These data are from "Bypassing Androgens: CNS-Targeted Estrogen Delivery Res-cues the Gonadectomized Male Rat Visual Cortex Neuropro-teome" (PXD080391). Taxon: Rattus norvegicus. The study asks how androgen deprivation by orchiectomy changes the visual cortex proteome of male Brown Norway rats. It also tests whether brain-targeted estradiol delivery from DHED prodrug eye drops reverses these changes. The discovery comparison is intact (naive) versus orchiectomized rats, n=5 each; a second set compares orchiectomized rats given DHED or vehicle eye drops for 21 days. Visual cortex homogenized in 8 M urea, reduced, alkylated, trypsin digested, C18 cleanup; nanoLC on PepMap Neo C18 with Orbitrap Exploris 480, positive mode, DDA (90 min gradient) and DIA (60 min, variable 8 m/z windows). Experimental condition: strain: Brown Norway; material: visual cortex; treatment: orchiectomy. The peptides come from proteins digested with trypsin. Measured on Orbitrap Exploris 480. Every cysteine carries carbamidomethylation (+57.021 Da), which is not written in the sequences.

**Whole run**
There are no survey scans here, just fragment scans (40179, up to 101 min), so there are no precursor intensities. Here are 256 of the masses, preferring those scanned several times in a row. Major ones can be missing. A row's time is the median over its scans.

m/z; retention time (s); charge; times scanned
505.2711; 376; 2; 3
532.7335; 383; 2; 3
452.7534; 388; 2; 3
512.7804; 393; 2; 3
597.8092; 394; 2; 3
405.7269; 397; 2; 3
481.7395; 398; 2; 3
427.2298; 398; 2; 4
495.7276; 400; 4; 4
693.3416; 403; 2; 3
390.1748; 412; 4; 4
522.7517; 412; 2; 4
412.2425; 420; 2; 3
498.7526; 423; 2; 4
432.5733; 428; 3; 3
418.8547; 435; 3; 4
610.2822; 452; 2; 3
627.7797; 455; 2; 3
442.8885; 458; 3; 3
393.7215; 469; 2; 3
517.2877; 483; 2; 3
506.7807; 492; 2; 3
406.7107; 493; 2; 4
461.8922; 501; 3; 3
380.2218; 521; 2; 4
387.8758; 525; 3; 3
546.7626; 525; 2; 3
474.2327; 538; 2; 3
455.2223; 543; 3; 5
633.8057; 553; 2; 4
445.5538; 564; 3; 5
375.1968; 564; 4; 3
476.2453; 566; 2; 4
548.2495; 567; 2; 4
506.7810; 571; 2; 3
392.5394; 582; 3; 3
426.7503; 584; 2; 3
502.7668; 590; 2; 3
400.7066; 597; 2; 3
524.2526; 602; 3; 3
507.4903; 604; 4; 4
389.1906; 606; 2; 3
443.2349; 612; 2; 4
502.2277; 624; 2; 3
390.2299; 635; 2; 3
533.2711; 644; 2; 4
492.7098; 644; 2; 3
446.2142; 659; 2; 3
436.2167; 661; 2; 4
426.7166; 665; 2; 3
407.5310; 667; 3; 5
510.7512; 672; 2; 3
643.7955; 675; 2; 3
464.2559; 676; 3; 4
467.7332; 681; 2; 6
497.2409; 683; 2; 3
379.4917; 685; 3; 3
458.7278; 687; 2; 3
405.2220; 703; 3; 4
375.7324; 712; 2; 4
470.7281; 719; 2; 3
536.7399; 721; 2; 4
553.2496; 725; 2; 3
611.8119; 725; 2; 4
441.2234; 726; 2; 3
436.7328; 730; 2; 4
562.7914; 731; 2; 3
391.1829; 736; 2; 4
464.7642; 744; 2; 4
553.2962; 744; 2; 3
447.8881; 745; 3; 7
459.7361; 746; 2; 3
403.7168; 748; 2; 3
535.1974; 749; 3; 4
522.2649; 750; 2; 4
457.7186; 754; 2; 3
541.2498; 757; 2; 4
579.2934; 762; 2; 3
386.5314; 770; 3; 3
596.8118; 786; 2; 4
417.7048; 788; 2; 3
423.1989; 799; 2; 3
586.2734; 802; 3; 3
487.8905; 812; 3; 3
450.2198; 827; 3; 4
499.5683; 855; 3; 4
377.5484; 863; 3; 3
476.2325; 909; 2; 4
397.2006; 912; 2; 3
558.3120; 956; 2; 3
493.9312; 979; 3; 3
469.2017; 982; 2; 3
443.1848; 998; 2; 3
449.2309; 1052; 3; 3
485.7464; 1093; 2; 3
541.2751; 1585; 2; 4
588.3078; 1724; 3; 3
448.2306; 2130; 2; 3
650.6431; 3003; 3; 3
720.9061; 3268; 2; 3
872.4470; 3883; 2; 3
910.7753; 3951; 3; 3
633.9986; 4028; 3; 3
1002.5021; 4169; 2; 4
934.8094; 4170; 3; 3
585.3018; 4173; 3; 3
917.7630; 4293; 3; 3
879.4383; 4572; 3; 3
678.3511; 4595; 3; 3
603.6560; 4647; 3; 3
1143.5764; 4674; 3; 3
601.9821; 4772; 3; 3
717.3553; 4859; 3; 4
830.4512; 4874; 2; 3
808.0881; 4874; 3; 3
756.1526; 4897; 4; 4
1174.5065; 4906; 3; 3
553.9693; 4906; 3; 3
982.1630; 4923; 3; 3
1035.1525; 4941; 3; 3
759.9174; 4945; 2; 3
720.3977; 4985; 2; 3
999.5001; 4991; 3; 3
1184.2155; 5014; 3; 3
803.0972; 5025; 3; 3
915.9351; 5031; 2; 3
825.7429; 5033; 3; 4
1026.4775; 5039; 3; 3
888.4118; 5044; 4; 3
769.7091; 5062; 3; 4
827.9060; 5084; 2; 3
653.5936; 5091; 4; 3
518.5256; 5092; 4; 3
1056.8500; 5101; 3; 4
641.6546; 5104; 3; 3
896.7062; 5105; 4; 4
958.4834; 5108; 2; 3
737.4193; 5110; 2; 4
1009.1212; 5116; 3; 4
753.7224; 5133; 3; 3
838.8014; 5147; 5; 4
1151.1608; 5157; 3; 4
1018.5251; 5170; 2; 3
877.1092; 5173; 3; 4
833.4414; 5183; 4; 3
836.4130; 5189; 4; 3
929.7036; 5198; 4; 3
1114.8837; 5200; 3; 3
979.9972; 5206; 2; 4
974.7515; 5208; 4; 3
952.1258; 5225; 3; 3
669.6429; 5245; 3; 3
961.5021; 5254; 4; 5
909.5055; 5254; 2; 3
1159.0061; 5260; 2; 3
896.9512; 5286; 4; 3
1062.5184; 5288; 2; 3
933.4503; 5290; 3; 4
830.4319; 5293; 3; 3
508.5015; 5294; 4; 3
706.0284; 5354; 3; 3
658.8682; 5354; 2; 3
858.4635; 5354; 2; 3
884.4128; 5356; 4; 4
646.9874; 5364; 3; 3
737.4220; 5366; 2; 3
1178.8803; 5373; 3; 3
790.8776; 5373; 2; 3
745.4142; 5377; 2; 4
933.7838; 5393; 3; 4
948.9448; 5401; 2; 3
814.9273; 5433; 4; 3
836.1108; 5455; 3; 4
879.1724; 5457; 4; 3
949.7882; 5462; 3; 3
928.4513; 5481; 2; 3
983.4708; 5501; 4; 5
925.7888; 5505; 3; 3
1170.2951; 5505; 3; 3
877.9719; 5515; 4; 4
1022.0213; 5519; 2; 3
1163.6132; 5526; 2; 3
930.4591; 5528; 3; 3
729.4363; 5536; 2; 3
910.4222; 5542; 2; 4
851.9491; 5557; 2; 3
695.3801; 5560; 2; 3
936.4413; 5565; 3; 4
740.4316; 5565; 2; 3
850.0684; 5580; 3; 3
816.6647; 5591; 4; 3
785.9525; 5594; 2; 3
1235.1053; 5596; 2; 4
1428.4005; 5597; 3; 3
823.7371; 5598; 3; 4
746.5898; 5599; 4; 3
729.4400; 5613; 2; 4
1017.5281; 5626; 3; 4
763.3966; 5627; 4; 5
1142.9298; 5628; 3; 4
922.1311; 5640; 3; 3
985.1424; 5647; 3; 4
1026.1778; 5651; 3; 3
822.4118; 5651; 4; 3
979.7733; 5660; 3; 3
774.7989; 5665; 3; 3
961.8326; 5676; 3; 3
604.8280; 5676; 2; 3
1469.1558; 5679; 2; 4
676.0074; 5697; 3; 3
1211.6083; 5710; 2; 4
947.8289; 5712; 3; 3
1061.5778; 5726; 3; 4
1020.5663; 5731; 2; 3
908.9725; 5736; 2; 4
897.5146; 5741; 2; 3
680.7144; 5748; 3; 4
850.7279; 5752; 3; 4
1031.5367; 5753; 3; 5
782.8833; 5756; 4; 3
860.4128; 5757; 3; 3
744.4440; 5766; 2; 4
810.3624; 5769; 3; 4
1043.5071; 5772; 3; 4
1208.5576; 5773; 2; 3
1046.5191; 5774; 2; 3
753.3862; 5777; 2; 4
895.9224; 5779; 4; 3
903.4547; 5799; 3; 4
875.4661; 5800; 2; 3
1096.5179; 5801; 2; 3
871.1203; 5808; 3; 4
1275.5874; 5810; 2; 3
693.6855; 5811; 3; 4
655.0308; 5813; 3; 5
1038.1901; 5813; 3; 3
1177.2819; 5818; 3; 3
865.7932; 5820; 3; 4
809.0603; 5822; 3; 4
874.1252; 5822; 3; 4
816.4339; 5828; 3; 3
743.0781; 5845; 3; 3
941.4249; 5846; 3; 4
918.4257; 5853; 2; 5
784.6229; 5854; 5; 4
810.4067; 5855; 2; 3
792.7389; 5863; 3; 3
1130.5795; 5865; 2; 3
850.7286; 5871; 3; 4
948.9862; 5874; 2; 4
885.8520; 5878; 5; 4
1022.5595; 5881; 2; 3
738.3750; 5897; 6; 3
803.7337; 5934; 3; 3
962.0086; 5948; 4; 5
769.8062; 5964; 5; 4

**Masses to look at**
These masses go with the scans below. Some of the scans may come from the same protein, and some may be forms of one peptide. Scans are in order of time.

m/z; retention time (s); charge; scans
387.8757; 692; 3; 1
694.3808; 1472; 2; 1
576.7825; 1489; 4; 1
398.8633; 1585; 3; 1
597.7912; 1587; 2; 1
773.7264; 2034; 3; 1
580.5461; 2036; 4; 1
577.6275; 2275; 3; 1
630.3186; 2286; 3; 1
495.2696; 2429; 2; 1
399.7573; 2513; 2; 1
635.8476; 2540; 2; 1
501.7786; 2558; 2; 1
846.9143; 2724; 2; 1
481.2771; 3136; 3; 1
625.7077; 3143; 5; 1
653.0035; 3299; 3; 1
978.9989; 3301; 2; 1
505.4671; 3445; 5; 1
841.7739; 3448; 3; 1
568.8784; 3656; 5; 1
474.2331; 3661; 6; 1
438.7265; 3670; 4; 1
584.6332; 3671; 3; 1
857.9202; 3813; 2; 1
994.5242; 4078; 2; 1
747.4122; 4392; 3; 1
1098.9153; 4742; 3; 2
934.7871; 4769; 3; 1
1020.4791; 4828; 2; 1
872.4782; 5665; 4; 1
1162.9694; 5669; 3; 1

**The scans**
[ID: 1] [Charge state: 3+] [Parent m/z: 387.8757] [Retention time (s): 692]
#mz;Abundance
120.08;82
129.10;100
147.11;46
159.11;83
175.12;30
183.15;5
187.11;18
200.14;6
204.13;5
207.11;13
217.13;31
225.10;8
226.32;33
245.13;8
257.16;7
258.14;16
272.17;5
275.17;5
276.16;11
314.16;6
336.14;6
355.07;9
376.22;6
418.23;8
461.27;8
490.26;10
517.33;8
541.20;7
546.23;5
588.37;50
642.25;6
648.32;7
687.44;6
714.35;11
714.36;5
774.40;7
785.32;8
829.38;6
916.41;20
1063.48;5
Fragment matches:
147.11  y1 +K
276.16  y2 +E
418.23  y4 +AA
648.32  y6 +TE
129.10  y1-H2O
258.14  y2-H2O
Ranking:
1. TKQGVTEAAEK - 0.85
Protein: Beta-synuclein (Sncb, Q63754) (or a close relative)

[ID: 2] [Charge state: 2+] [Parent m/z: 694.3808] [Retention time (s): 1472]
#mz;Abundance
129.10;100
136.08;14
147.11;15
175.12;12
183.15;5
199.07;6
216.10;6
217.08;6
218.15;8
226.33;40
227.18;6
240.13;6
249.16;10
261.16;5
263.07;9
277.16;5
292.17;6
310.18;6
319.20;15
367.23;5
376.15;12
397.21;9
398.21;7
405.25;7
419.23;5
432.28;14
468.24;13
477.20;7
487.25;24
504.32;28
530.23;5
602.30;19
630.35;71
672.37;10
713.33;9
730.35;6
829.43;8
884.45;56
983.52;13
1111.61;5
Fragment matches:
147.11  y1 +K
261.16  y2 +N
487.25  y4 +PE
672.37  y6 +GK
884.45  y8 +PD
983.52  y9 +V
1111.61  y10 +K
277.16  b2 +LY
405.25  b3 +K
504.32  b4 +V
129.10  y1-H2O
249.16  a2
398.21  int. PDGK
136.08  imm. Y
Ranking:
1. LYKVPDGKPENK - 0.99
Protein: inorganic diphosphatase (Ppa2, D4A830)

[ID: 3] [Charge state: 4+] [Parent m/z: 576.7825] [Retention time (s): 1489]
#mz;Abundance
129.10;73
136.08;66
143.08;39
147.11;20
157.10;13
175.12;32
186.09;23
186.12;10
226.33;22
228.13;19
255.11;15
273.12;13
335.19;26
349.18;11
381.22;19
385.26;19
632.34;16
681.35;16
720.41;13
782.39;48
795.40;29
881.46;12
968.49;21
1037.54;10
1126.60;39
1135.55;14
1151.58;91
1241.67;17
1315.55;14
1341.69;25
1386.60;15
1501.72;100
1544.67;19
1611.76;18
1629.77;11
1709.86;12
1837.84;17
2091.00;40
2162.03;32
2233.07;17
Fragment matches:
175.12  y1 +R
349.18  y3 +SS
1315.55  y12
1386.60  y13 +A
1544.67  y15 +SA
1837.84  y18 +PPV
2091.00  y20 +PR
2162.03  y21 +A
2233.07  y22 +A
143.08  b2 +AA
186.12  a3
Ranking:
1. AAAPRPPVSAASGRPHDDSDSSR - 0.90
Protein: WAS/WASL interacting protein family, member 2 (Wipf2, D3ZUD3)

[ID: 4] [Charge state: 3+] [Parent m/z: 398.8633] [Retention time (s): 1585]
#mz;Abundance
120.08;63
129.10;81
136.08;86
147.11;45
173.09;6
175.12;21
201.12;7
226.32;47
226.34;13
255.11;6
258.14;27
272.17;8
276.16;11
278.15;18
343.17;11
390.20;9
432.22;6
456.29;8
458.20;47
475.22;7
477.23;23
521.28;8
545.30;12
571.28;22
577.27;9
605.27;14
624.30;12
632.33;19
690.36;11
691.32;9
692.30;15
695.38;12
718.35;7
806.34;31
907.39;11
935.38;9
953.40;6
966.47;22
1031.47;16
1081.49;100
Fragment matches:
147.11  y1 +K
276.16  y2 +E
390.20  y3 +N
477.23  y4 +S
624.30  y5 +F
966.47  y8 +RAD
1081.49  y9 +D
571.28  b5
718.35  b6 +F
129.10  y1-H2O
258.14  y2-H2O
475.22  y8-NH3++
201.12  a2
690.36  a6
343.17  int. DRA
458.20  int. DRAD
120.08  imm. F
Ranking:
1. IDRADFSNEK - 0.99
Protein: Acylphosphatase-2 (Acyp2, P35745)

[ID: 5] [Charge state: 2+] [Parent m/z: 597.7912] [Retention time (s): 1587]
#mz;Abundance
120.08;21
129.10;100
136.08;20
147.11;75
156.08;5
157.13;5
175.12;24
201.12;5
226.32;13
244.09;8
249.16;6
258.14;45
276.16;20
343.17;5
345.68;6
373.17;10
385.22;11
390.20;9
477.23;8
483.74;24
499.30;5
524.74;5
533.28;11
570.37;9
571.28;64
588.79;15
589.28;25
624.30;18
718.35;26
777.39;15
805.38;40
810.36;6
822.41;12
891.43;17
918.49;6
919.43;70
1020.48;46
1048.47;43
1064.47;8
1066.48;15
The same neutral mass as scan 4, at another charge and at about the same time. The peaks in common include that scan's b5, b6, y1, y2, y3, y4 and y5.
Fragment matches:
147.11  y1 +K
276.16  y2 +E
390.20  y3 +N
477.23  y4 +S
624.30  y5 +F
810.36  y7 +AD
483.74  y8++ +R
385.22  b3 +IDR
571.28  b5 +AD
718.35  b6 +F
805.38  b7 +S
919.43  b8 +N
1048.47  b9 +E
129.10  y1-H2O
258.14  y2-H2O
373.17  y3-NH3
1064.47  y9-NH3
201.12  a2
777.39  a7
891.43  a8
1020.48  a9
588.79  precursor-H2O++
589.28  precursor-NH3++
244.09  int. NE
343.17  int. DRA
120.08  imm. F
Ranking:
1. IDRADFSNEK - 0.99
Protein: Acylphosphatase-2 (Acyp2, P35745)

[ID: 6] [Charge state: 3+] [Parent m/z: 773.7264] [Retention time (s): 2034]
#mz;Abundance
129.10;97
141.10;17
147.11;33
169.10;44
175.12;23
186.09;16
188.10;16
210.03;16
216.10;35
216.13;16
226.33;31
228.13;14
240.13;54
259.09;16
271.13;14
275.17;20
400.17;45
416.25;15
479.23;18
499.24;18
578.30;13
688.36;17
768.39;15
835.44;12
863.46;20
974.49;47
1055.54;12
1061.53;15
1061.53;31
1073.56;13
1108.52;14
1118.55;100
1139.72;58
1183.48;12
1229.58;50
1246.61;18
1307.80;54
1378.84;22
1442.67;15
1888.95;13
Fragment matches:
147.11  y1 +K
479.23  y4 +NSM
578.30  y5 +V
835.44  y7 +EK
1061.53  y9 +PE
1118.55  y10 +G
1246.61  y11 +Q
1888.95  y18
216.10  b2 +NT
688.36  b7
974.49  b10 +TGQ
1073.56  b11 +V
129.10  y1-H2O
1229.58  y11-NH3
188.10  a2
Ranking:
1. NTSKGTVTGQVQGPEEKVNSMK - 0.99
Protein: Acylphosphatase-2 (Acyp2, P35745)

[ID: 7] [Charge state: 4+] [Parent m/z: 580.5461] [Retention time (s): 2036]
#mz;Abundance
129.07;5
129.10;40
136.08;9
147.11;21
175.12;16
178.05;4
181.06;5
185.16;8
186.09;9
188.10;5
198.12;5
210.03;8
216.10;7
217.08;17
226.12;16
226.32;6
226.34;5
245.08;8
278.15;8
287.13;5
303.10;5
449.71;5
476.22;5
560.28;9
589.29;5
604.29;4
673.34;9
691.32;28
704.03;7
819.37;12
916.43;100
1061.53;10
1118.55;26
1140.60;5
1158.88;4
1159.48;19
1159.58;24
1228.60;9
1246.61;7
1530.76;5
Same neutral mass as scan 6, in a different charge state and at about the same time. The peaks in common include that scan's b2, y1, y9, y10 and y11.
Fragment matches:
147.11  y1 +K
278.15  y2 +M
1061.53  y9
1118.55  y10 +G
1246.61  y11 +Q
673.34  y12++ +V
1530.76  y14 +GQ
216.10  b2 +NT
589.29  b6
129.10  y1-H2O
560.28  y5-H2O
1228.60  y11-H2O
188.10  a2
287.13  int. TGQ
Ranking:
1. NTSKGTVTGQVQGPEEKVNSMK - 0.90
Protein: Acylphosphatase-2 (Acyp2, P35745)

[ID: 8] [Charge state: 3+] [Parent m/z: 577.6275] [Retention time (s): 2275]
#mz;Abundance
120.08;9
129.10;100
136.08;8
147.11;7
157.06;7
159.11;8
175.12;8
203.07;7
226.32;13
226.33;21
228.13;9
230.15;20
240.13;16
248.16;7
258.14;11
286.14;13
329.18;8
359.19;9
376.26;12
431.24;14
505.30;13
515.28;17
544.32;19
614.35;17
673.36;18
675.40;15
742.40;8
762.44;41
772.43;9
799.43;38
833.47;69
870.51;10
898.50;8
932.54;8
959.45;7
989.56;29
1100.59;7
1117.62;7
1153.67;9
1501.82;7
Fragment matches:
175.12  y1 +R
431.24  y3 +QQ
544.32  y4 +L
673.36  y5 +E
772.43  y6 +V
203.07  b2 +SD
959.45  b9
Ranking:
1. SDSQLKNADVELQQR - 0.90
Protein: AP-2 complex subunit alpha-2 (Ap2a2, P18484)
Looks chimeric with: TKEGVVQGVASVAEKTK/3 at m/z 577.66, with y1 147.11, b2 230.15, y2 248.16, b3 359.19, y3 376.26, y4 505.30, b5 515.28, b6 614.35, y6 675.40, b7 742.40, y7 762.44, b8 799.43, y8 833.47, b9 898.50, y9 932.54, y10 989.56, y11 1117.62, y15 1501.82

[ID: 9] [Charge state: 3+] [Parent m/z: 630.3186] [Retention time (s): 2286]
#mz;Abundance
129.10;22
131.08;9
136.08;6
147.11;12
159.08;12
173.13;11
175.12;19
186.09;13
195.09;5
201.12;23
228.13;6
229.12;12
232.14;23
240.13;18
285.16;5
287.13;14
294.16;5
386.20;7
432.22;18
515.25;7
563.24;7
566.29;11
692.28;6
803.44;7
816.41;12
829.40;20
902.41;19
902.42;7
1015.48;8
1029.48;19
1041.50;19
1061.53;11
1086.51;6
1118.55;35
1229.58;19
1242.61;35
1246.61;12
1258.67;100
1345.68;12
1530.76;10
Against scan 7, this peptide measures about 430.22 Da lighter. Shared peaks include scan 7's y1, y9, y10, y11 and y14. Shifted by that mass: scan 7's b6 to 159.08 (b2 here).
Fragment matches:
147.11  y1 +K
1061.53  y9
1118.55  y10 +G
1246.61  y11 +Q
1345.68  y12 +V
1530.76  y14 +GQ
816.41  y15++ +T
159.08  b2 +GT
129.10  y1-H2O
1229.58  y11-NH3
240.13  b3-H2O
131.08  a2
285.16  int. GQV
287.13  int. TGQ
386.20  int. VTGQ
Ranking:
1. GTVTGQVQGPEEKVNSMK - 0.90
Protein: Acylphosphatase-2 (Acyp2, P35745)

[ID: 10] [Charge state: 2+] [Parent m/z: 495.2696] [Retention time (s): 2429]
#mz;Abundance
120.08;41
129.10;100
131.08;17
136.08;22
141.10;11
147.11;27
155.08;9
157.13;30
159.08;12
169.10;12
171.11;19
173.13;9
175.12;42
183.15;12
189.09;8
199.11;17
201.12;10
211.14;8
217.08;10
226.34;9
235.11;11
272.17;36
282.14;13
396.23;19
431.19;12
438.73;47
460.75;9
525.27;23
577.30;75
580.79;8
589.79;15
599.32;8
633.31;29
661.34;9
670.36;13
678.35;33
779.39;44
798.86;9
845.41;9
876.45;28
Fragment matches:
147.11  y1 +K
577.30  y5
678.35  y6 +T
779.39  y7 +T
876.45  y8 +P
438.73  y8++
211.14  b2 +IP
129.10  y1-H2O
183.15  a2
431.19  int. PGFE
120.08  imm. F
Ranking:
1. IPTTPGFEK - 0.99
Protein: protein-ribulosamine 3-kinase (Fn3krp, F7F739)

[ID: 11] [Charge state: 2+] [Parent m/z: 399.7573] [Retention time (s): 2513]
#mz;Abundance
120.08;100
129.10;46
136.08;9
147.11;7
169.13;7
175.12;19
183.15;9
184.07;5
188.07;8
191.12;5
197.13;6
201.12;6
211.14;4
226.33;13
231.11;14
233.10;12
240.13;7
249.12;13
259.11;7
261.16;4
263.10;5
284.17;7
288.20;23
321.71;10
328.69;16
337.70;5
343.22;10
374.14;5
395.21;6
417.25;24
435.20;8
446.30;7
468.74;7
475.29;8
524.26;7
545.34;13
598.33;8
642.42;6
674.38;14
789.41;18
Fragment matches:
147.11  y1 +K
261.16  y2 +N
475.29  y4 +TL
343.22  y6++ +PI
211.14  b2 +LP
129.10  y1-H2O
183.15  a2
Ranking:
1. LPITLNK - 0.70
2. IPLTINK - 0.10
3. IPLAGLSK - 0.05
Protein: AP-2 complex subunit alpha-2 (Ap2a2, P18484) (or a close relative), if the peptide is right

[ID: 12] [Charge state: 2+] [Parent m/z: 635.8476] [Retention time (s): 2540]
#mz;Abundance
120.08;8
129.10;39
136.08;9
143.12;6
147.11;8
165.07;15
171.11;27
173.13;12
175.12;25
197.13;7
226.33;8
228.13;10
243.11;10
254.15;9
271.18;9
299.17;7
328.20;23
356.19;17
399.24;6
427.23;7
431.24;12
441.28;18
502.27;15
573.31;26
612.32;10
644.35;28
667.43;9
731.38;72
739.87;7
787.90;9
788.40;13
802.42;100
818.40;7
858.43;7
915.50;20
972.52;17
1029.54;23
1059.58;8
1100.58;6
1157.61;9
Fragment matches:
175.12  y1 +R
431.24  y4 +GAQ
502.27  y5 +A
573.31  y6 +A
644.35  y7 +A
731.38  y8 +S
802.42  y9 +A
915.50  y10 +L
972.52  y11 +G
1029.54  y12 +G
1100.58  y13 +A
1157.61  y14 +G
171.11  b2 +LG
299.17  b4 +AG
356.19  b5 +G
143.12  a2
271.18  a4
328.20  a5
228.13  int. GGL
243.11  int. GAGG
Ranking:
1. LGAGGLASAAAGAQR - 0.99
Protein: Proline-rich transmembrane protein 1 (Prrt1, Q6MG82)

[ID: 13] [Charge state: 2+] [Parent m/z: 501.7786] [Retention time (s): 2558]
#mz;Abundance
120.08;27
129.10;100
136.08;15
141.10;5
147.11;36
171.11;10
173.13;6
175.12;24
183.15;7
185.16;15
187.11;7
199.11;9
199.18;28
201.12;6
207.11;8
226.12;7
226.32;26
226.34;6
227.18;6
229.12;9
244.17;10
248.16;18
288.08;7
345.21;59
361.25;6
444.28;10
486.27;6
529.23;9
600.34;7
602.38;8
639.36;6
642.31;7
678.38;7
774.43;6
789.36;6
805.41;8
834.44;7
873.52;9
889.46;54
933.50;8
Fragment matches:
147.11  y1 +K
248.16  y2 +T
361.25  y3 +I
602.38  y5 +LQ
774.43  y7 +GD
889.46  y8 +N[Deamidated]
229.12  b2 +IN[Deamidated]
642.31  b6
129.10  y1-H2O
201.12  a2
288.08  int. N[Deamidated]GD
Ranking:
1. IN[Deamidated]GDLQITK - 0.99
Protein: Galectin (Lgalsl, B4F7A3)

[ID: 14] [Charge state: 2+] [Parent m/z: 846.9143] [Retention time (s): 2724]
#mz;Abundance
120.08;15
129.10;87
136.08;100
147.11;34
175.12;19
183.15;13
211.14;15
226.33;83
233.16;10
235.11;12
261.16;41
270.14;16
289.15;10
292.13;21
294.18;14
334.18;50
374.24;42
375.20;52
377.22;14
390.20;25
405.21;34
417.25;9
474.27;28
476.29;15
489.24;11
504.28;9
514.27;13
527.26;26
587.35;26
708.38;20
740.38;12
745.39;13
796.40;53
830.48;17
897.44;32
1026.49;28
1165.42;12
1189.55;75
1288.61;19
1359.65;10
Fragment matches:
147.11  y1 +K
261.16  y3 +GG
405.21  y5 +SG
504.28  y6 +V
745.39  y9 +PGS
1189.55  b12
1288.61  b13 +V
129.10  y1-H2O
Ranking:
1. KM[Oxidation]GNDVSVTPGSVSGGGK - 0.55
Protein: Inter-alpha-trypsin inhibitor heavy chain 5 (Itih5, M0RAR2), if the peptide is right

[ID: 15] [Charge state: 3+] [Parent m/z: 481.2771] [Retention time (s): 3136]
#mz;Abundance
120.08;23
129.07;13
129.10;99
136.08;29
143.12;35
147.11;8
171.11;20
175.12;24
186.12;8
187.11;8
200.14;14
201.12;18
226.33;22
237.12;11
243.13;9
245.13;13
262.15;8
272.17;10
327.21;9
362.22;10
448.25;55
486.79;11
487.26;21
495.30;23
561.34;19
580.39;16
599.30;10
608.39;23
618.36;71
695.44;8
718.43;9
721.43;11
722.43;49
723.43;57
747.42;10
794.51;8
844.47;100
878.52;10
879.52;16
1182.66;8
Fragment matches:
175.12  y1 +R
272.17  y2 +P
487.26  y4 +TN
747.42  y6 +FI
844.47  y7 +P
486.79  y8++ +K
129.07  b2 +AG
1182.66  y10-H2O
120.08  imm. F
Ranking:
1. AGLEVKPFITNPR - 0.99
Protein: Aspartoacylase (Aspa, Q9R1T5)

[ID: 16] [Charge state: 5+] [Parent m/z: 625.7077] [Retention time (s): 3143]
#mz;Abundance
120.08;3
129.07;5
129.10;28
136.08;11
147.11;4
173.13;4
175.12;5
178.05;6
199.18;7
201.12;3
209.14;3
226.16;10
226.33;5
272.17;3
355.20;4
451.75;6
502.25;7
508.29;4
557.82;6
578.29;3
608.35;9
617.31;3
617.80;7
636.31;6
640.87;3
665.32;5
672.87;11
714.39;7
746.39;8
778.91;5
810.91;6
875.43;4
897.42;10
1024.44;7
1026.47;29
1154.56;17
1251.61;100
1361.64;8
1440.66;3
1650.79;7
Fragment matches:
175.12  y1 +R
272.17  y2 +P
1440.66  y12
1650.79  y14 +PL
502.25  b5
665.32  b6 +Y
1361.64  b12
209.14  a2
120.08  imm. F
136.08  imm. Y
Ranking:
1. HVAGHYISPFHDIPLKADCEEEHGIPR - 0.90
Protein: inorganic diphosphatase (Ppa2, D4A830)

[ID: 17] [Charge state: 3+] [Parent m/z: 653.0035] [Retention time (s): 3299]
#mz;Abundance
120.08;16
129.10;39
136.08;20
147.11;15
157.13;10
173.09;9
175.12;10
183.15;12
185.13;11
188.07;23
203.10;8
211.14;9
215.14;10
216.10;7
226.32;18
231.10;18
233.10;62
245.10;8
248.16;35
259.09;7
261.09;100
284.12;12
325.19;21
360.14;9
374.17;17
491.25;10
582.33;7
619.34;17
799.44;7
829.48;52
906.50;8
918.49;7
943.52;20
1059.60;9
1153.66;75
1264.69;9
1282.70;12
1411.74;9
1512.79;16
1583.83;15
Fragment matches:
147.11  y1 +K
248.16  y2 +T
491.25  y4 +QD
619.34  y5 +K
829.48  y7 +PI
943.52  y8 +N
1153.66  y10 +PL
1282.70  y11 +E
1411.74  y12 +E
1512.79  y13 +T
1583.83  y14 +A
261.09  b2 +ME
374.17  b3 +I
129.10  y1-H2O
173.09  y3-H2O++
1264.69  y11-H2O
233.10  a2
157.13  int. IA-CO
183.15  int. PL-CO
185.13  int. IA
203.10  int. TE-CO
211.14  int. PL
231.10  int. TE
259.09  int. EE
325.19  int. PLN
360.14  int. TEE
582.33  int. PIKQD
Ranking:
1. MEIATEEPLNPIKQDTK - 0.99
Protein: inorganic diphosphatase (Ppa2, D4A830)

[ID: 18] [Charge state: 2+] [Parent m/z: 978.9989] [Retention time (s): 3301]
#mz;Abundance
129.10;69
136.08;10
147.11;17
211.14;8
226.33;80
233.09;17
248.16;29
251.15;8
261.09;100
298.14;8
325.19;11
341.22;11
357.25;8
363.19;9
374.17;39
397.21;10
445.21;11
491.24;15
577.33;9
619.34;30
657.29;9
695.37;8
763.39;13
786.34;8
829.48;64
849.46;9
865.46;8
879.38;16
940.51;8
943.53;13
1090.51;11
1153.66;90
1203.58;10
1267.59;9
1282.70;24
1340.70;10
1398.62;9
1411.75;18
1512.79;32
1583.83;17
The same neutral mass as scan 17, in a different charge state and at about the same time. Recurring here: that scan's y4, y5, y7, y10, y11, y12, y13 and y14.
Fragment matches:
147.11  y1 +K
248.16  y2 +T
363.19  y3 +D
491.24  y4 +Q
619.34  y5 +K
829.48  y7 +PI
1153.66  y10 +PLN
577.33  y10++
1282.70  y11 +E
1411.75  y12 +E
1512.79  y13 +T
1583.83  y14 +A
261.09  b2 +ME
374.17  b3 +I
445.21  b4 +A
129.10  y1-H2O
657.29  b6-H2O
786.34  b7-H2O
233.09  a2
211.14  int. PL
325.19  int. PLN
Ranking:
1. MEIATEEPLNPIKQDTK - 0.99
Protein: inorganic diphosphatase (Ppa2, D4A830)

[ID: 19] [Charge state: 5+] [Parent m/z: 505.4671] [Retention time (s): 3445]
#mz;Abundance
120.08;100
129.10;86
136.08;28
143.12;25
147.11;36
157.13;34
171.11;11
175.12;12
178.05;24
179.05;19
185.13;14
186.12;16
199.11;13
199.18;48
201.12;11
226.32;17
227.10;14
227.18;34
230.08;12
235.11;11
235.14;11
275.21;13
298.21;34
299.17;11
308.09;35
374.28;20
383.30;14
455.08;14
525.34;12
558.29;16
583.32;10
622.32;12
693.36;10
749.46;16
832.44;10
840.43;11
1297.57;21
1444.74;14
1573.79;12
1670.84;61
Fragment matches:
147.11  y1 +K
275.21  y2 +K
374.28  y3 +V
832.44  y7
1444.74  y12
1573.79  y13 +E
1670.84  y14 +P
227.18  b2 +II
298.21  b3 +A
525.34  b5 +IN
129.10  y1-H2O
199.18  a2
157.13  int. IA-CO
185.13  int. IA
199.11  int. PE-CO
227.10  int. PE
230.08  int. ND
299.17  int. AIN
120.08  imm. F
Ranking:
1. IIAINVNDPEAEKFHDIDDVKK - 0.90
Protein: inorganic diphosphatase (Ppa2, D4A830)

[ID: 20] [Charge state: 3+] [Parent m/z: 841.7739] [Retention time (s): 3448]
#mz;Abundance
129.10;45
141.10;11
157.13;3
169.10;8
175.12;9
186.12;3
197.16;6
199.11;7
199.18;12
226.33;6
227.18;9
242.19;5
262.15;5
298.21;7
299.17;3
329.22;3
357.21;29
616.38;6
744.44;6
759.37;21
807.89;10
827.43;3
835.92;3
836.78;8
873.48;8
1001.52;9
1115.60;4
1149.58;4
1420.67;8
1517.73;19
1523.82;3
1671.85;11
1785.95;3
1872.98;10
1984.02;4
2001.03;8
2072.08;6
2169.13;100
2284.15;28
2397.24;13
Fragment matches:
835.92  y14++
227.18  b2 +II
298.21  b3 +A
129.10  y1-H2O
199.18  a2
Ranking:
1. IIAINVNDPEAEKFHDIDDVKK - 0.60
Protein: inorganic diphosphatase (Ppa2, D4A830), if the peptide is right

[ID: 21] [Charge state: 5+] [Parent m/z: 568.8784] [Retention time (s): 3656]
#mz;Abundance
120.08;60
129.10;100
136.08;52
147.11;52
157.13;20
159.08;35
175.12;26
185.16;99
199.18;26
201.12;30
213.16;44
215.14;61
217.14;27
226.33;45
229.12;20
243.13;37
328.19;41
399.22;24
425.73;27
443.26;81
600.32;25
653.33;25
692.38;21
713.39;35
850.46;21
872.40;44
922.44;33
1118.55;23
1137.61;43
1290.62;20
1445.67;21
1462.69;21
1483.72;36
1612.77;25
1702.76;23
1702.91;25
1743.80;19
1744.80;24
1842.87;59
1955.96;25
Fragment matches:
147.11  y1 +K
600.32  y6
713.39  y7 +L
850.46  y8 +H
425.73  y8++
1118.55  y10 +MH
1483.72  y13 +HLD
1612.77  y14 +E
1743.80  y15 +M
872.40  y15++
1842.87  y16 +V
1955.96  y17 +L
213.16  b2 +VL
328.19  b3 +D
399.22  b4 +A
129.10  y1-H2O
201.12  y2-NH3
185.16  a2
229.12  int. LD
1744.80  y15 13C
Ranking:
1. VLDAPGGGSMLVMEHLDMHHLSSHAAK - 0.99
Protein: protein-ribulosamine 3-kinase (Fn3krp, F7F739)

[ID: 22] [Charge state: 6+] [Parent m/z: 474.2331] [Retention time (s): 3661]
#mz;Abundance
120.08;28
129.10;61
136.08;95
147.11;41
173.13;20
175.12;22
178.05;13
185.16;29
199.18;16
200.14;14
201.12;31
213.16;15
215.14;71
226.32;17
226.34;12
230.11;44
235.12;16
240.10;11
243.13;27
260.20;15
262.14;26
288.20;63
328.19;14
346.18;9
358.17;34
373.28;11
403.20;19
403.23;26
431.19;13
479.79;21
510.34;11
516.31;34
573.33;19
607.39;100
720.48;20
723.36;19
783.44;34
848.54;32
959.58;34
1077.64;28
Same neutral mass as scan 21, at another charge and at about the same time. The peaks in common include scan 21's b2, b3 and y1.
Fragment matches:
147.11  y1 +K
213.16  b2 +VL
328.19  b3 +D
129.10  y1-H2O
200.14  y2-H2O
201.12  y2-NH3
185.16  a2
Ranking:
1. VLDAPGGGSMLVMEHLDMHHLSSHAAK - 0.60
Protein: protein-ribulosamine 3-kinase (Fn3krp, F7F739), if the peptide is right

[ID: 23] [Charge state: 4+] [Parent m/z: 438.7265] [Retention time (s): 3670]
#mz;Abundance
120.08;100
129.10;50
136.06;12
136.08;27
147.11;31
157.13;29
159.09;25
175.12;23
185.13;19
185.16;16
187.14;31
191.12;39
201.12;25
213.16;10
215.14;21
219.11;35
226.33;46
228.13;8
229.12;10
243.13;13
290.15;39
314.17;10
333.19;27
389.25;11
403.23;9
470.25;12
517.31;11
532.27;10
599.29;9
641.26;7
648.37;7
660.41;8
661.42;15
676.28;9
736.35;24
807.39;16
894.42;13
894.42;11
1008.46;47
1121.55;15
Fragment matches:
147.11  y1 +K
333.19  y2 +W
470.25  y3 +H
599.29  y4 +E
736.35  y5 +H
807.39  y6 +A
894.42  y7 +S
1008.46  y8 +N
1121.55  y9 +I
219.11  b2 +AF
290.15  b3 +A
403.23  b4 +L
532.27  b5 +E
129.10  y1-H2O
191.12  a2
157.13  int. AL-CO
185.13  int. AL
185.16  int. VI-CO
201.12  int. EV-CO
213.16  int. VI
215.14  int. LE-CO
228.13  int. IN
229.12  int. EV
243.13  int. LE
314.17  int. ALE
120.08  imm. F
159.09  imm. W
Ranking:
1. AFALEVINSAHEHWK - 0.99
Protein: inorganic diphosphatase (Ppa2, D4A830)

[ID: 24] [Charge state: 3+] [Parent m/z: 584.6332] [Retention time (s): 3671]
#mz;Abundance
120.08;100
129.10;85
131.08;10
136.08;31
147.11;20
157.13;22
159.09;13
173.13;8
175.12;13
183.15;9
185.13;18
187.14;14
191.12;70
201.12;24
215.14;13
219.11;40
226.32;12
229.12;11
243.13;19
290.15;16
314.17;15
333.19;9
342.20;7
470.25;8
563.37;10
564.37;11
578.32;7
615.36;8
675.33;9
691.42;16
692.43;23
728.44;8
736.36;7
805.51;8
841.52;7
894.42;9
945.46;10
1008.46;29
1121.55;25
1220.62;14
Same neutral mass as scan 23, at another charge and at about the same time. The peaks in common include scan 23's b3, y1, y2, y3, y5, y7, y8 and y9.
Fragment matches:
147.11  y1 +K
333.19  y2 +W
470.25  y3 +H
736.36  y5 +HE
894.42  y7 +SA
1008.46  y8 +N
1121.55  y9 +I
1220.62  y10 +V
675.33  y11++ +E
219.11  b2 +AF
290.15  b3 +A
129.10  y1-H2O
191.12  a2
157.13  int. AL-CO
185.13  int. AL
201.12  int. EV-CO
215.14  int. LE-CO
229.12  int. EV
243.13  int. LE
314.17  int. ALE
342.20  int. LEV
120.08  imm. F
159.09  imm. W
Ranking:
1. AFALEVINSAHEHWK - 0.99
Protein: inorganic diphosphatase (Ppa2, D4A830)

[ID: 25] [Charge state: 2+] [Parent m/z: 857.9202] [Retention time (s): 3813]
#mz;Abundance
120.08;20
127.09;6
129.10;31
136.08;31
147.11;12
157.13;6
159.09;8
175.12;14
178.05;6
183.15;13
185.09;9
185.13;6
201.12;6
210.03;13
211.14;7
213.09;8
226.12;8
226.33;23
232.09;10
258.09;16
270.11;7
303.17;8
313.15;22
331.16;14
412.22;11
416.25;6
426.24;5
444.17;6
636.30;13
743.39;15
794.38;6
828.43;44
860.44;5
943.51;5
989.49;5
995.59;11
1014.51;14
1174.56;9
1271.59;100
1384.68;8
Fragment matches:
175.12  y1 +R
828.43  y9
1014.51  y10 +W
1271.59  y12 +PC
636.30  y12++
1384.68  y13 +L
232.09  b3 +SGS
331.16  b4 +V
313.15  b4-H2O
426.24  b5-H2O
303.17  a4
183.15  int. LP-CO
211.14  int. LP
258.09  int. PC
444.17  int. PCW
159.09  imm. W
Ranking:
1. SGSVLPCWPNSAAAAAR - 0.90
Protein: T-box brain transcription factor 1 (Tbr1, D4A6N8)

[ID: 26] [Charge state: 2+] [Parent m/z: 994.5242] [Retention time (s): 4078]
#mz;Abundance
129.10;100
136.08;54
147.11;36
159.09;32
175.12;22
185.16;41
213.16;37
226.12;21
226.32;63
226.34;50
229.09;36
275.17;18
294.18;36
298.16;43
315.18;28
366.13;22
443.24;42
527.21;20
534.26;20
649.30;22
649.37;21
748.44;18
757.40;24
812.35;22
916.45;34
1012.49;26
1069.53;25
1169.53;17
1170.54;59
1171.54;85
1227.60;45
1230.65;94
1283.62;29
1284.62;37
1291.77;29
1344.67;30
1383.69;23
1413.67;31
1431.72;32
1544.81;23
Fragment matches:
147.11  y1 +K
294.18  y2 +F
649.37  y5 +QNI
748.44  y6 +V
1230.65  y10
1431.72  y12 +SN
1544.81  y13 +L
315.18  b2 +WK
443.24  b3 +Q
757.40  b6 +LSN
129.10  y1-H2O
298.16  b2-NH3
159.09  imm. W
Ranking:
1. WKQLSNPQQEVQNIFK isolated at M+1 - 0.99
Protein: AP-2 complex subunit alpha-2 (Ap2a2, P18484)

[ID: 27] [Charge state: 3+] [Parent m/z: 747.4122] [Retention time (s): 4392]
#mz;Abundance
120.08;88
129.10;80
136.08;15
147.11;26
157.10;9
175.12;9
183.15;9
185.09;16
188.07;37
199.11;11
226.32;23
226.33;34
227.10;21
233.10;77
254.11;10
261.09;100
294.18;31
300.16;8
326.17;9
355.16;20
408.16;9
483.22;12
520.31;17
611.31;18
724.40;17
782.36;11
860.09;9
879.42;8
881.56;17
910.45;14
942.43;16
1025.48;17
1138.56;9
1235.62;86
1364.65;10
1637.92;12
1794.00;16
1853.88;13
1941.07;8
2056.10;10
Fragment matches:
175.12  y1 +R
1637.92  y15
1794.00  y17 +GV
1941.07  y18 +F
2056.10  y19 +D
300.16  b3 +LAD
1235.62  b11-NH3
120.08  imm. F
Ranking:
1. LADFGVLHRNELSGALTGLTR - 0.90
Protein: Threonine--tRNA ligase 1, cytoplasmic (Tars1, Q5XHY5)
Looks chimeric with: MEFPEQQKLPSSFAEPLDKEETEFK/4 at m/z 746.86, with y1 147.11, b2 261.09, y2 294.18, b3 408.16, y6 782.36, y7 910.45, y8 1025.48, y9 1138.56, y11 1364.65, y16 1853.88

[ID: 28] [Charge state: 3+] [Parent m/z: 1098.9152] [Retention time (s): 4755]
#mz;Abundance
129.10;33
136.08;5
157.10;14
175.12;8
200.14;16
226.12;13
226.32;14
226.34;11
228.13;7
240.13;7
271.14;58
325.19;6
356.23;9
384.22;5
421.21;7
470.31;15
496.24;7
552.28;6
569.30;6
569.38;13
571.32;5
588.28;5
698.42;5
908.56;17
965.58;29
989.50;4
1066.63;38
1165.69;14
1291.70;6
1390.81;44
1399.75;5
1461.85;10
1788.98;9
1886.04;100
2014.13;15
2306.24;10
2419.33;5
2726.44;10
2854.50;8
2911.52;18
Fragment matches:
175.12  y1 +R
470.31  y4 +PVV
569.38  y5 +V
698.42  y6 +E
908.56  y8 +PI
965.58  y9 +G
1066.63  y10 +T
1165.69  y11 +V
1390.81  y13 +PQ
1461.85  y14 +A
1788.98  y17 +PTE
1886.04  y18 +P
2014.13  y19 +K
2306.24  y21 +YE
2419.33  y22 +I
1291.70  y23++ +Y
2726.44  y25 +GS
2854.50  y27 +GA
2911.52  y28 +G
157.10  b2 +GV
271.14  b3 +N
384.22  b4 +I
569.30  b7 +GGA
989.50  b11
356.23  y3-NH3
552.28  b7-NH3
129.10  a2
200.14  int. NI-CO
226.12  int. PQ
228.13  int. NI
325.19  int. PQV
421.21  int. YEK
496.24  int. PPTEA
136.08  imm. Y
Ranking:
1. GVNIGGAGSYIYEKPPTEAPQVTGPIEVPVVR - 0.99
Protein: Cysteine-rich protein 2 (Crip2, P36201)

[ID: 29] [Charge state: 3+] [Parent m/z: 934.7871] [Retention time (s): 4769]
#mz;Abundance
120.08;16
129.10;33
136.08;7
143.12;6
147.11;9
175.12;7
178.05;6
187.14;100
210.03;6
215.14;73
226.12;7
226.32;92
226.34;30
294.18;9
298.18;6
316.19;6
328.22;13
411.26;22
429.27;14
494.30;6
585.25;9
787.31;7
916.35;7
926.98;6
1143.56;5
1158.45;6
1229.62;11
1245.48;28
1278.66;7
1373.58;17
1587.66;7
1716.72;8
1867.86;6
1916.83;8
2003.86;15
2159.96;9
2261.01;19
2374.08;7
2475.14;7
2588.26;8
Fragment matches:
147.11  y1 +K
294.18  y2 +F
585.25  y4 +CM
787.31  y6 +SD
916.35  y7 +E
1158.45  y9 +NQ
1245.48  y10 +S
1373.58  y11 +K
1587.66  y13 +DV
1716.72  y14 +E
1916.83  y16 +SL
2003.86  y17 +S
2159.96  y19 +GV
2261.01  y20 +T
2374.08  y21 +L
2475.14  y22 +T
2588.26  y23 +L
215.14  b2 +TI
328.22  b3 +L
429.27  b4 +T
129.10  y1-H2O
411.26  b4-H2O
187.14  a2
298.18  int. TLT-H2O
316.19  int. TLT
120.08  imm. F
Ranking:
1. TILTLTGVSSLEDVKSNQESDCMFK - 0.99
Protein: Glycerol-3-phosphate phosphatase (Pgp, D3ZDK7)

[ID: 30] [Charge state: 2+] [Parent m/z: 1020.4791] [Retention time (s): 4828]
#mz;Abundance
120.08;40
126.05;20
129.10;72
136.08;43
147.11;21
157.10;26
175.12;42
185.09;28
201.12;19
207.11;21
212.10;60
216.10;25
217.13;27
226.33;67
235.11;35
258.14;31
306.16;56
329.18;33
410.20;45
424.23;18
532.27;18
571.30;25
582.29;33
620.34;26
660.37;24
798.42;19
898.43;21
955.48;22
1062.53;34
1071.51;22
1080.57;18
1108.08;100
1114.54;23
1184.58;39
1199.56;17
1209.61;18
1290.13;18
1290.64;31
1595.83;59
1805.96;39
Fragment matches:
147.11  y1 +K
582.29  y5
1071.51  y9
1199.56  y10 +Q
235.11  b2 +YA
129.10  y1-H2O
201.12  y2-NH3
207.11  a2
120.08  imm. F
136.08  imm. Y
Ranking:
1. YAMAGSFLQDQFVSNYAK - 0.90
Protein: T-box brain transcription factor 1 (Tbr1, D4A6N8)

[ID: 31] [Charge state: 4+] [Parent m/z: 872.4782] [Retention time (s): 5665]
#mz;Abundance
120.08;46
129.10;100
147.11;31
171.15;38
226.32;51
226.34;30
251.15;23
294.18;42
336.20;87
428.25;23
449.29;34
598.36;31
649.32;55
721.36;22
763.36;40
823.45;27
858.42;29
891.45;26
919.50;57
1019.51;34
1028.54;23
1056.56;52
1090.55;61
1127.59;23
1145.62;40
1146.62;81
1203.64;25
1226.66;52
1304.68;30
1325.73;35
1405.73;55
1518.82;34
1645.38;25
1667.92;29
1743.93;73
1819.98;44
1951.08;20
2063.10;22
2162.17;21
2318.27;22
Fragment matches:
147.11  y1 +K
294.18  y2 +F
649.32  y5 +PEE
763.36  y6 +N
891.45  y7 +K
1019.51  y8 +Q
1090.55  y9 +A
1203.64  y10 +L
1304.68  y11 +T
1405.73  y12 +T
1518.82  y13 +I
1819.98  y16 +TSL
2063.10  y19 +TAA
2162.17  y20 +V
2318.27  y22 +GV
336.20  b3 +VVH
449.29  b4 +L
919.50  b8
1056.56  b9 +H
1226.66  b11 +LG
1325.73  b12 +V
1667.92  b16
129.10  y1-H2O
1951.08  b19-H2O
171.15  a2
251.15  int. HL
120.08  imm. F
Ranking:
1. VVHLLNDQHLGVVTAATSLITTLAQKNPEEFK - 0.99
Protein: AP-2 complex subunit alpha-2 (Ap2a2, P18484)

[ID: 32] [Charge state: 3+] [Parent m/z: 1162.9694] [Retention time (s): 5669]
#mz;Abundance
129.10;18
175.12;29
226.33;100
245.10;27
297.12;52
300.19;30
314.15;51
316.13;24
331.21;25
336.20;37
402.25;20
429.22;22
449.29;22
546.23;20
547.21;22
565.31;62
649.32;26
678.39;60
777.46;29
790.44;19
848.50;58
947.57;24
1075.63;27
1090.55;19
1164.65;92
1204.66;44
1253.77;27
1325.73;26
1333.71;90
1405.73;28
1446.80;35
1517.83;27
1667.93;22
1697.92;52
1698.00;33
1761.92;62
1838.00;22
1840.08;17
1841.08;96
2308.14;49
Same neutral mass as scan 31, in a different charge state and at about the same time. Recurring here: that scan's b3, b4, b12, b16, y5, y9 and y12.
Fragment matches:
649.32  y5
1090.55  y9
1405.73  y12 +TTL
336.20  b3 +VVH
449.29  b4 +L
1325.73  b12
1667.93  b16
129.10  y1-H2O
1838.00  b18-H2O
Ranking:
1. VVHLLNDQHLGVVTAATSLITTLAQKNPEEFK - 0.60
Protein: AP-2 complex subunit alpha-2 (Ap2a2, P18484), if the peptide is right
Looks chimeric with: QGQYSPM[Oxidation]AIEEQVAVIYAGVR/2 at m/z 1163.08, with y1 175.12, b3 314.15, y3 331.21, y4 402.25, y5 565.31, y6 678.39, y7 777.46, y8 848.50, y9 947.57, y10 1075.63, y11 1204.66, y12 1333.71, y13 1446.80, y14 1517.83, y16 1761.92

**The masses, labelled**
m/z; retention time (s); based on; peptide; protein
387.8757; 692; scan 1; TKQGVTEAAEK; Sncb (or a close relative)
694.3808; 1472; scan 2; LYKVPDGKPENK; Ppa2
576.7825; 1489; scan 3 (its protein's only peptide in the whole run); AAAPRPPVSAASGRPHDDSDSSR; Wipf2 (rests on one peptide)
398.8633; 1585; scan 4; IDRADFSNEK; Acyp2
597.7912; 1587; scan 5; IDRADFSNEK; Acyp2
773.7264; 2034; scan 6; NTSKGTVTGQVQGPEEKVNSMK; Acyp2
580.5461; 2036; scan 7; NTSKGTVTGQVQGPEEKVNSMK; Acyp2
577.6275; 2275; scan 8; SDSQLKNADVELQQR; Ap2a2
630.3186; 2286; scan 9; GTVTGQVQGPEEKVNSMK; Acyp2
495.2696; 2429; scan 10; IPTTPGFEK; Fn3krp
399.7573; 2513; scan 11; LPITLNK (uncertain); Ap2a2 (or a close relative), if the peptide is right
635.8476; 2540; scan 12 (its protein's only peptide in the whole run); LGAGGLASAAAGAQR; Prrt1 (rests on one peptide)
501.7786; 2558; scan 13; IN[Deamidated]GDLQITK; Lgalsl
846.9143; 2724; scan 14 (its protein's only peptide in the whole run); KM[Oxidation]GNDVSVTPGSVSGGGK (uncertain); Itih5, if the peptide is right (rests on one peptide)
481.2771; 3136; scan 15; AGLEVKPFITNPR; Aspa
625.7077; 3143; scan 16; HVAGHYISPFHDIPLKADCEEEHGIPR; Ppa2
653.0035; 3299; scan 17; MEIATEEPLNPIKQDTK; Ppa2
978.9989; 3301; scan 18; MEIATEEPLNPIKQDTK; Ppa2
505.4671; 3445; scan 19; IIAINVNDPEAEKFHDIDDVKK; Ppa2
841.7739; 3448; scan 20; IIAINVNDPEAEKFHDIDDVKK (uncertain); Ppa2, if the peptide is right
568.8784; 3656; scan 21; VLDAPGGGSMLVMEHLDMHHLSSHAAK; Fn3krp
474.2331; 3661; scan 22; VLDAPGGGSMLVMEHLDMHHLSSHAAK (uncertain); Fn3krp, if the peptide is right
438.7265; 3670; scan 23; AFALEVINSAHEHWK; Ppa2
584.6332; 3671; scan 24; AFALEVINSAHEHWK; Ppa2
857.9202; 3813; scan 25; SGSVLPCWPNSAAAAAR; Tbr1
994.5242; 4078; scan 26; WKQLSNPQQEVQNIFK isolated at M+1; Ap2a2
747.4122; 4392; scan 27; LADFGVLHRNELSGALTGLTR; Tars1
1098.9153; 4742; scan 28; GVNIGGAGSYIYEKPPTEAPQVTGPIEVPVVR; Crip2
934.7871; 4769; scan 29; TILTLTGVSSLEDVKSNQESDCMFK; Pgp
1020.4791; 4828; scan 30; YAMAGSFLQDQFVSNYAK; Tbr1
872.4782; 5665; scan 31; VVHLLNDQHLGVVTAATSLITTLAQKNPEEFK; Ap2a2
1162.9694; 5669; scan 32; VVHLLNDQHLGVVTAATSLITTLAQKNPEEFK (uncertain); Ap2a2, if the peptide is right

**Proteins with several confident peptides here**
- Scans 2, 16, 17, 18, 19, 23 and 24: 5 peptides of inorganic diphosphatase (Ppa2, D4A830). These scans cover residues 49-75, 101-117, 199-220, 235-246 and 257-271 of its 329 residues. Scan 20 may belong here too.
- Scans 4, 5, 6, 7 and 9: 3 peptides of Acylphosphatase-2 (Acyp2, P35745). These scans cover residues 40-61 and 74-83 of its 97 residues.
- Scans 8, 26 and 31: 3 peptides of AP-2 complex subunit alpha-2 (Ap2a2, P18484). These scans cover residues 192-223, 564-578 and 840-855 of its 938 residues. Scans 11 and 32 may belong here too.
- Scans 10 and 21: 2 peptides of protein-ribulosamine 3-kinase (Fn3krp, F7F739). These scans cover residues 602-628 and 793-801 of its 835 residues. Scan 22 may belong here too.
- Scans 25 and 30: 2 peptides of T-box brain transcription factor 1 (Tbr1, D4A6N8). These scans cover residues 425-442 and 558-574 of its 681 residues.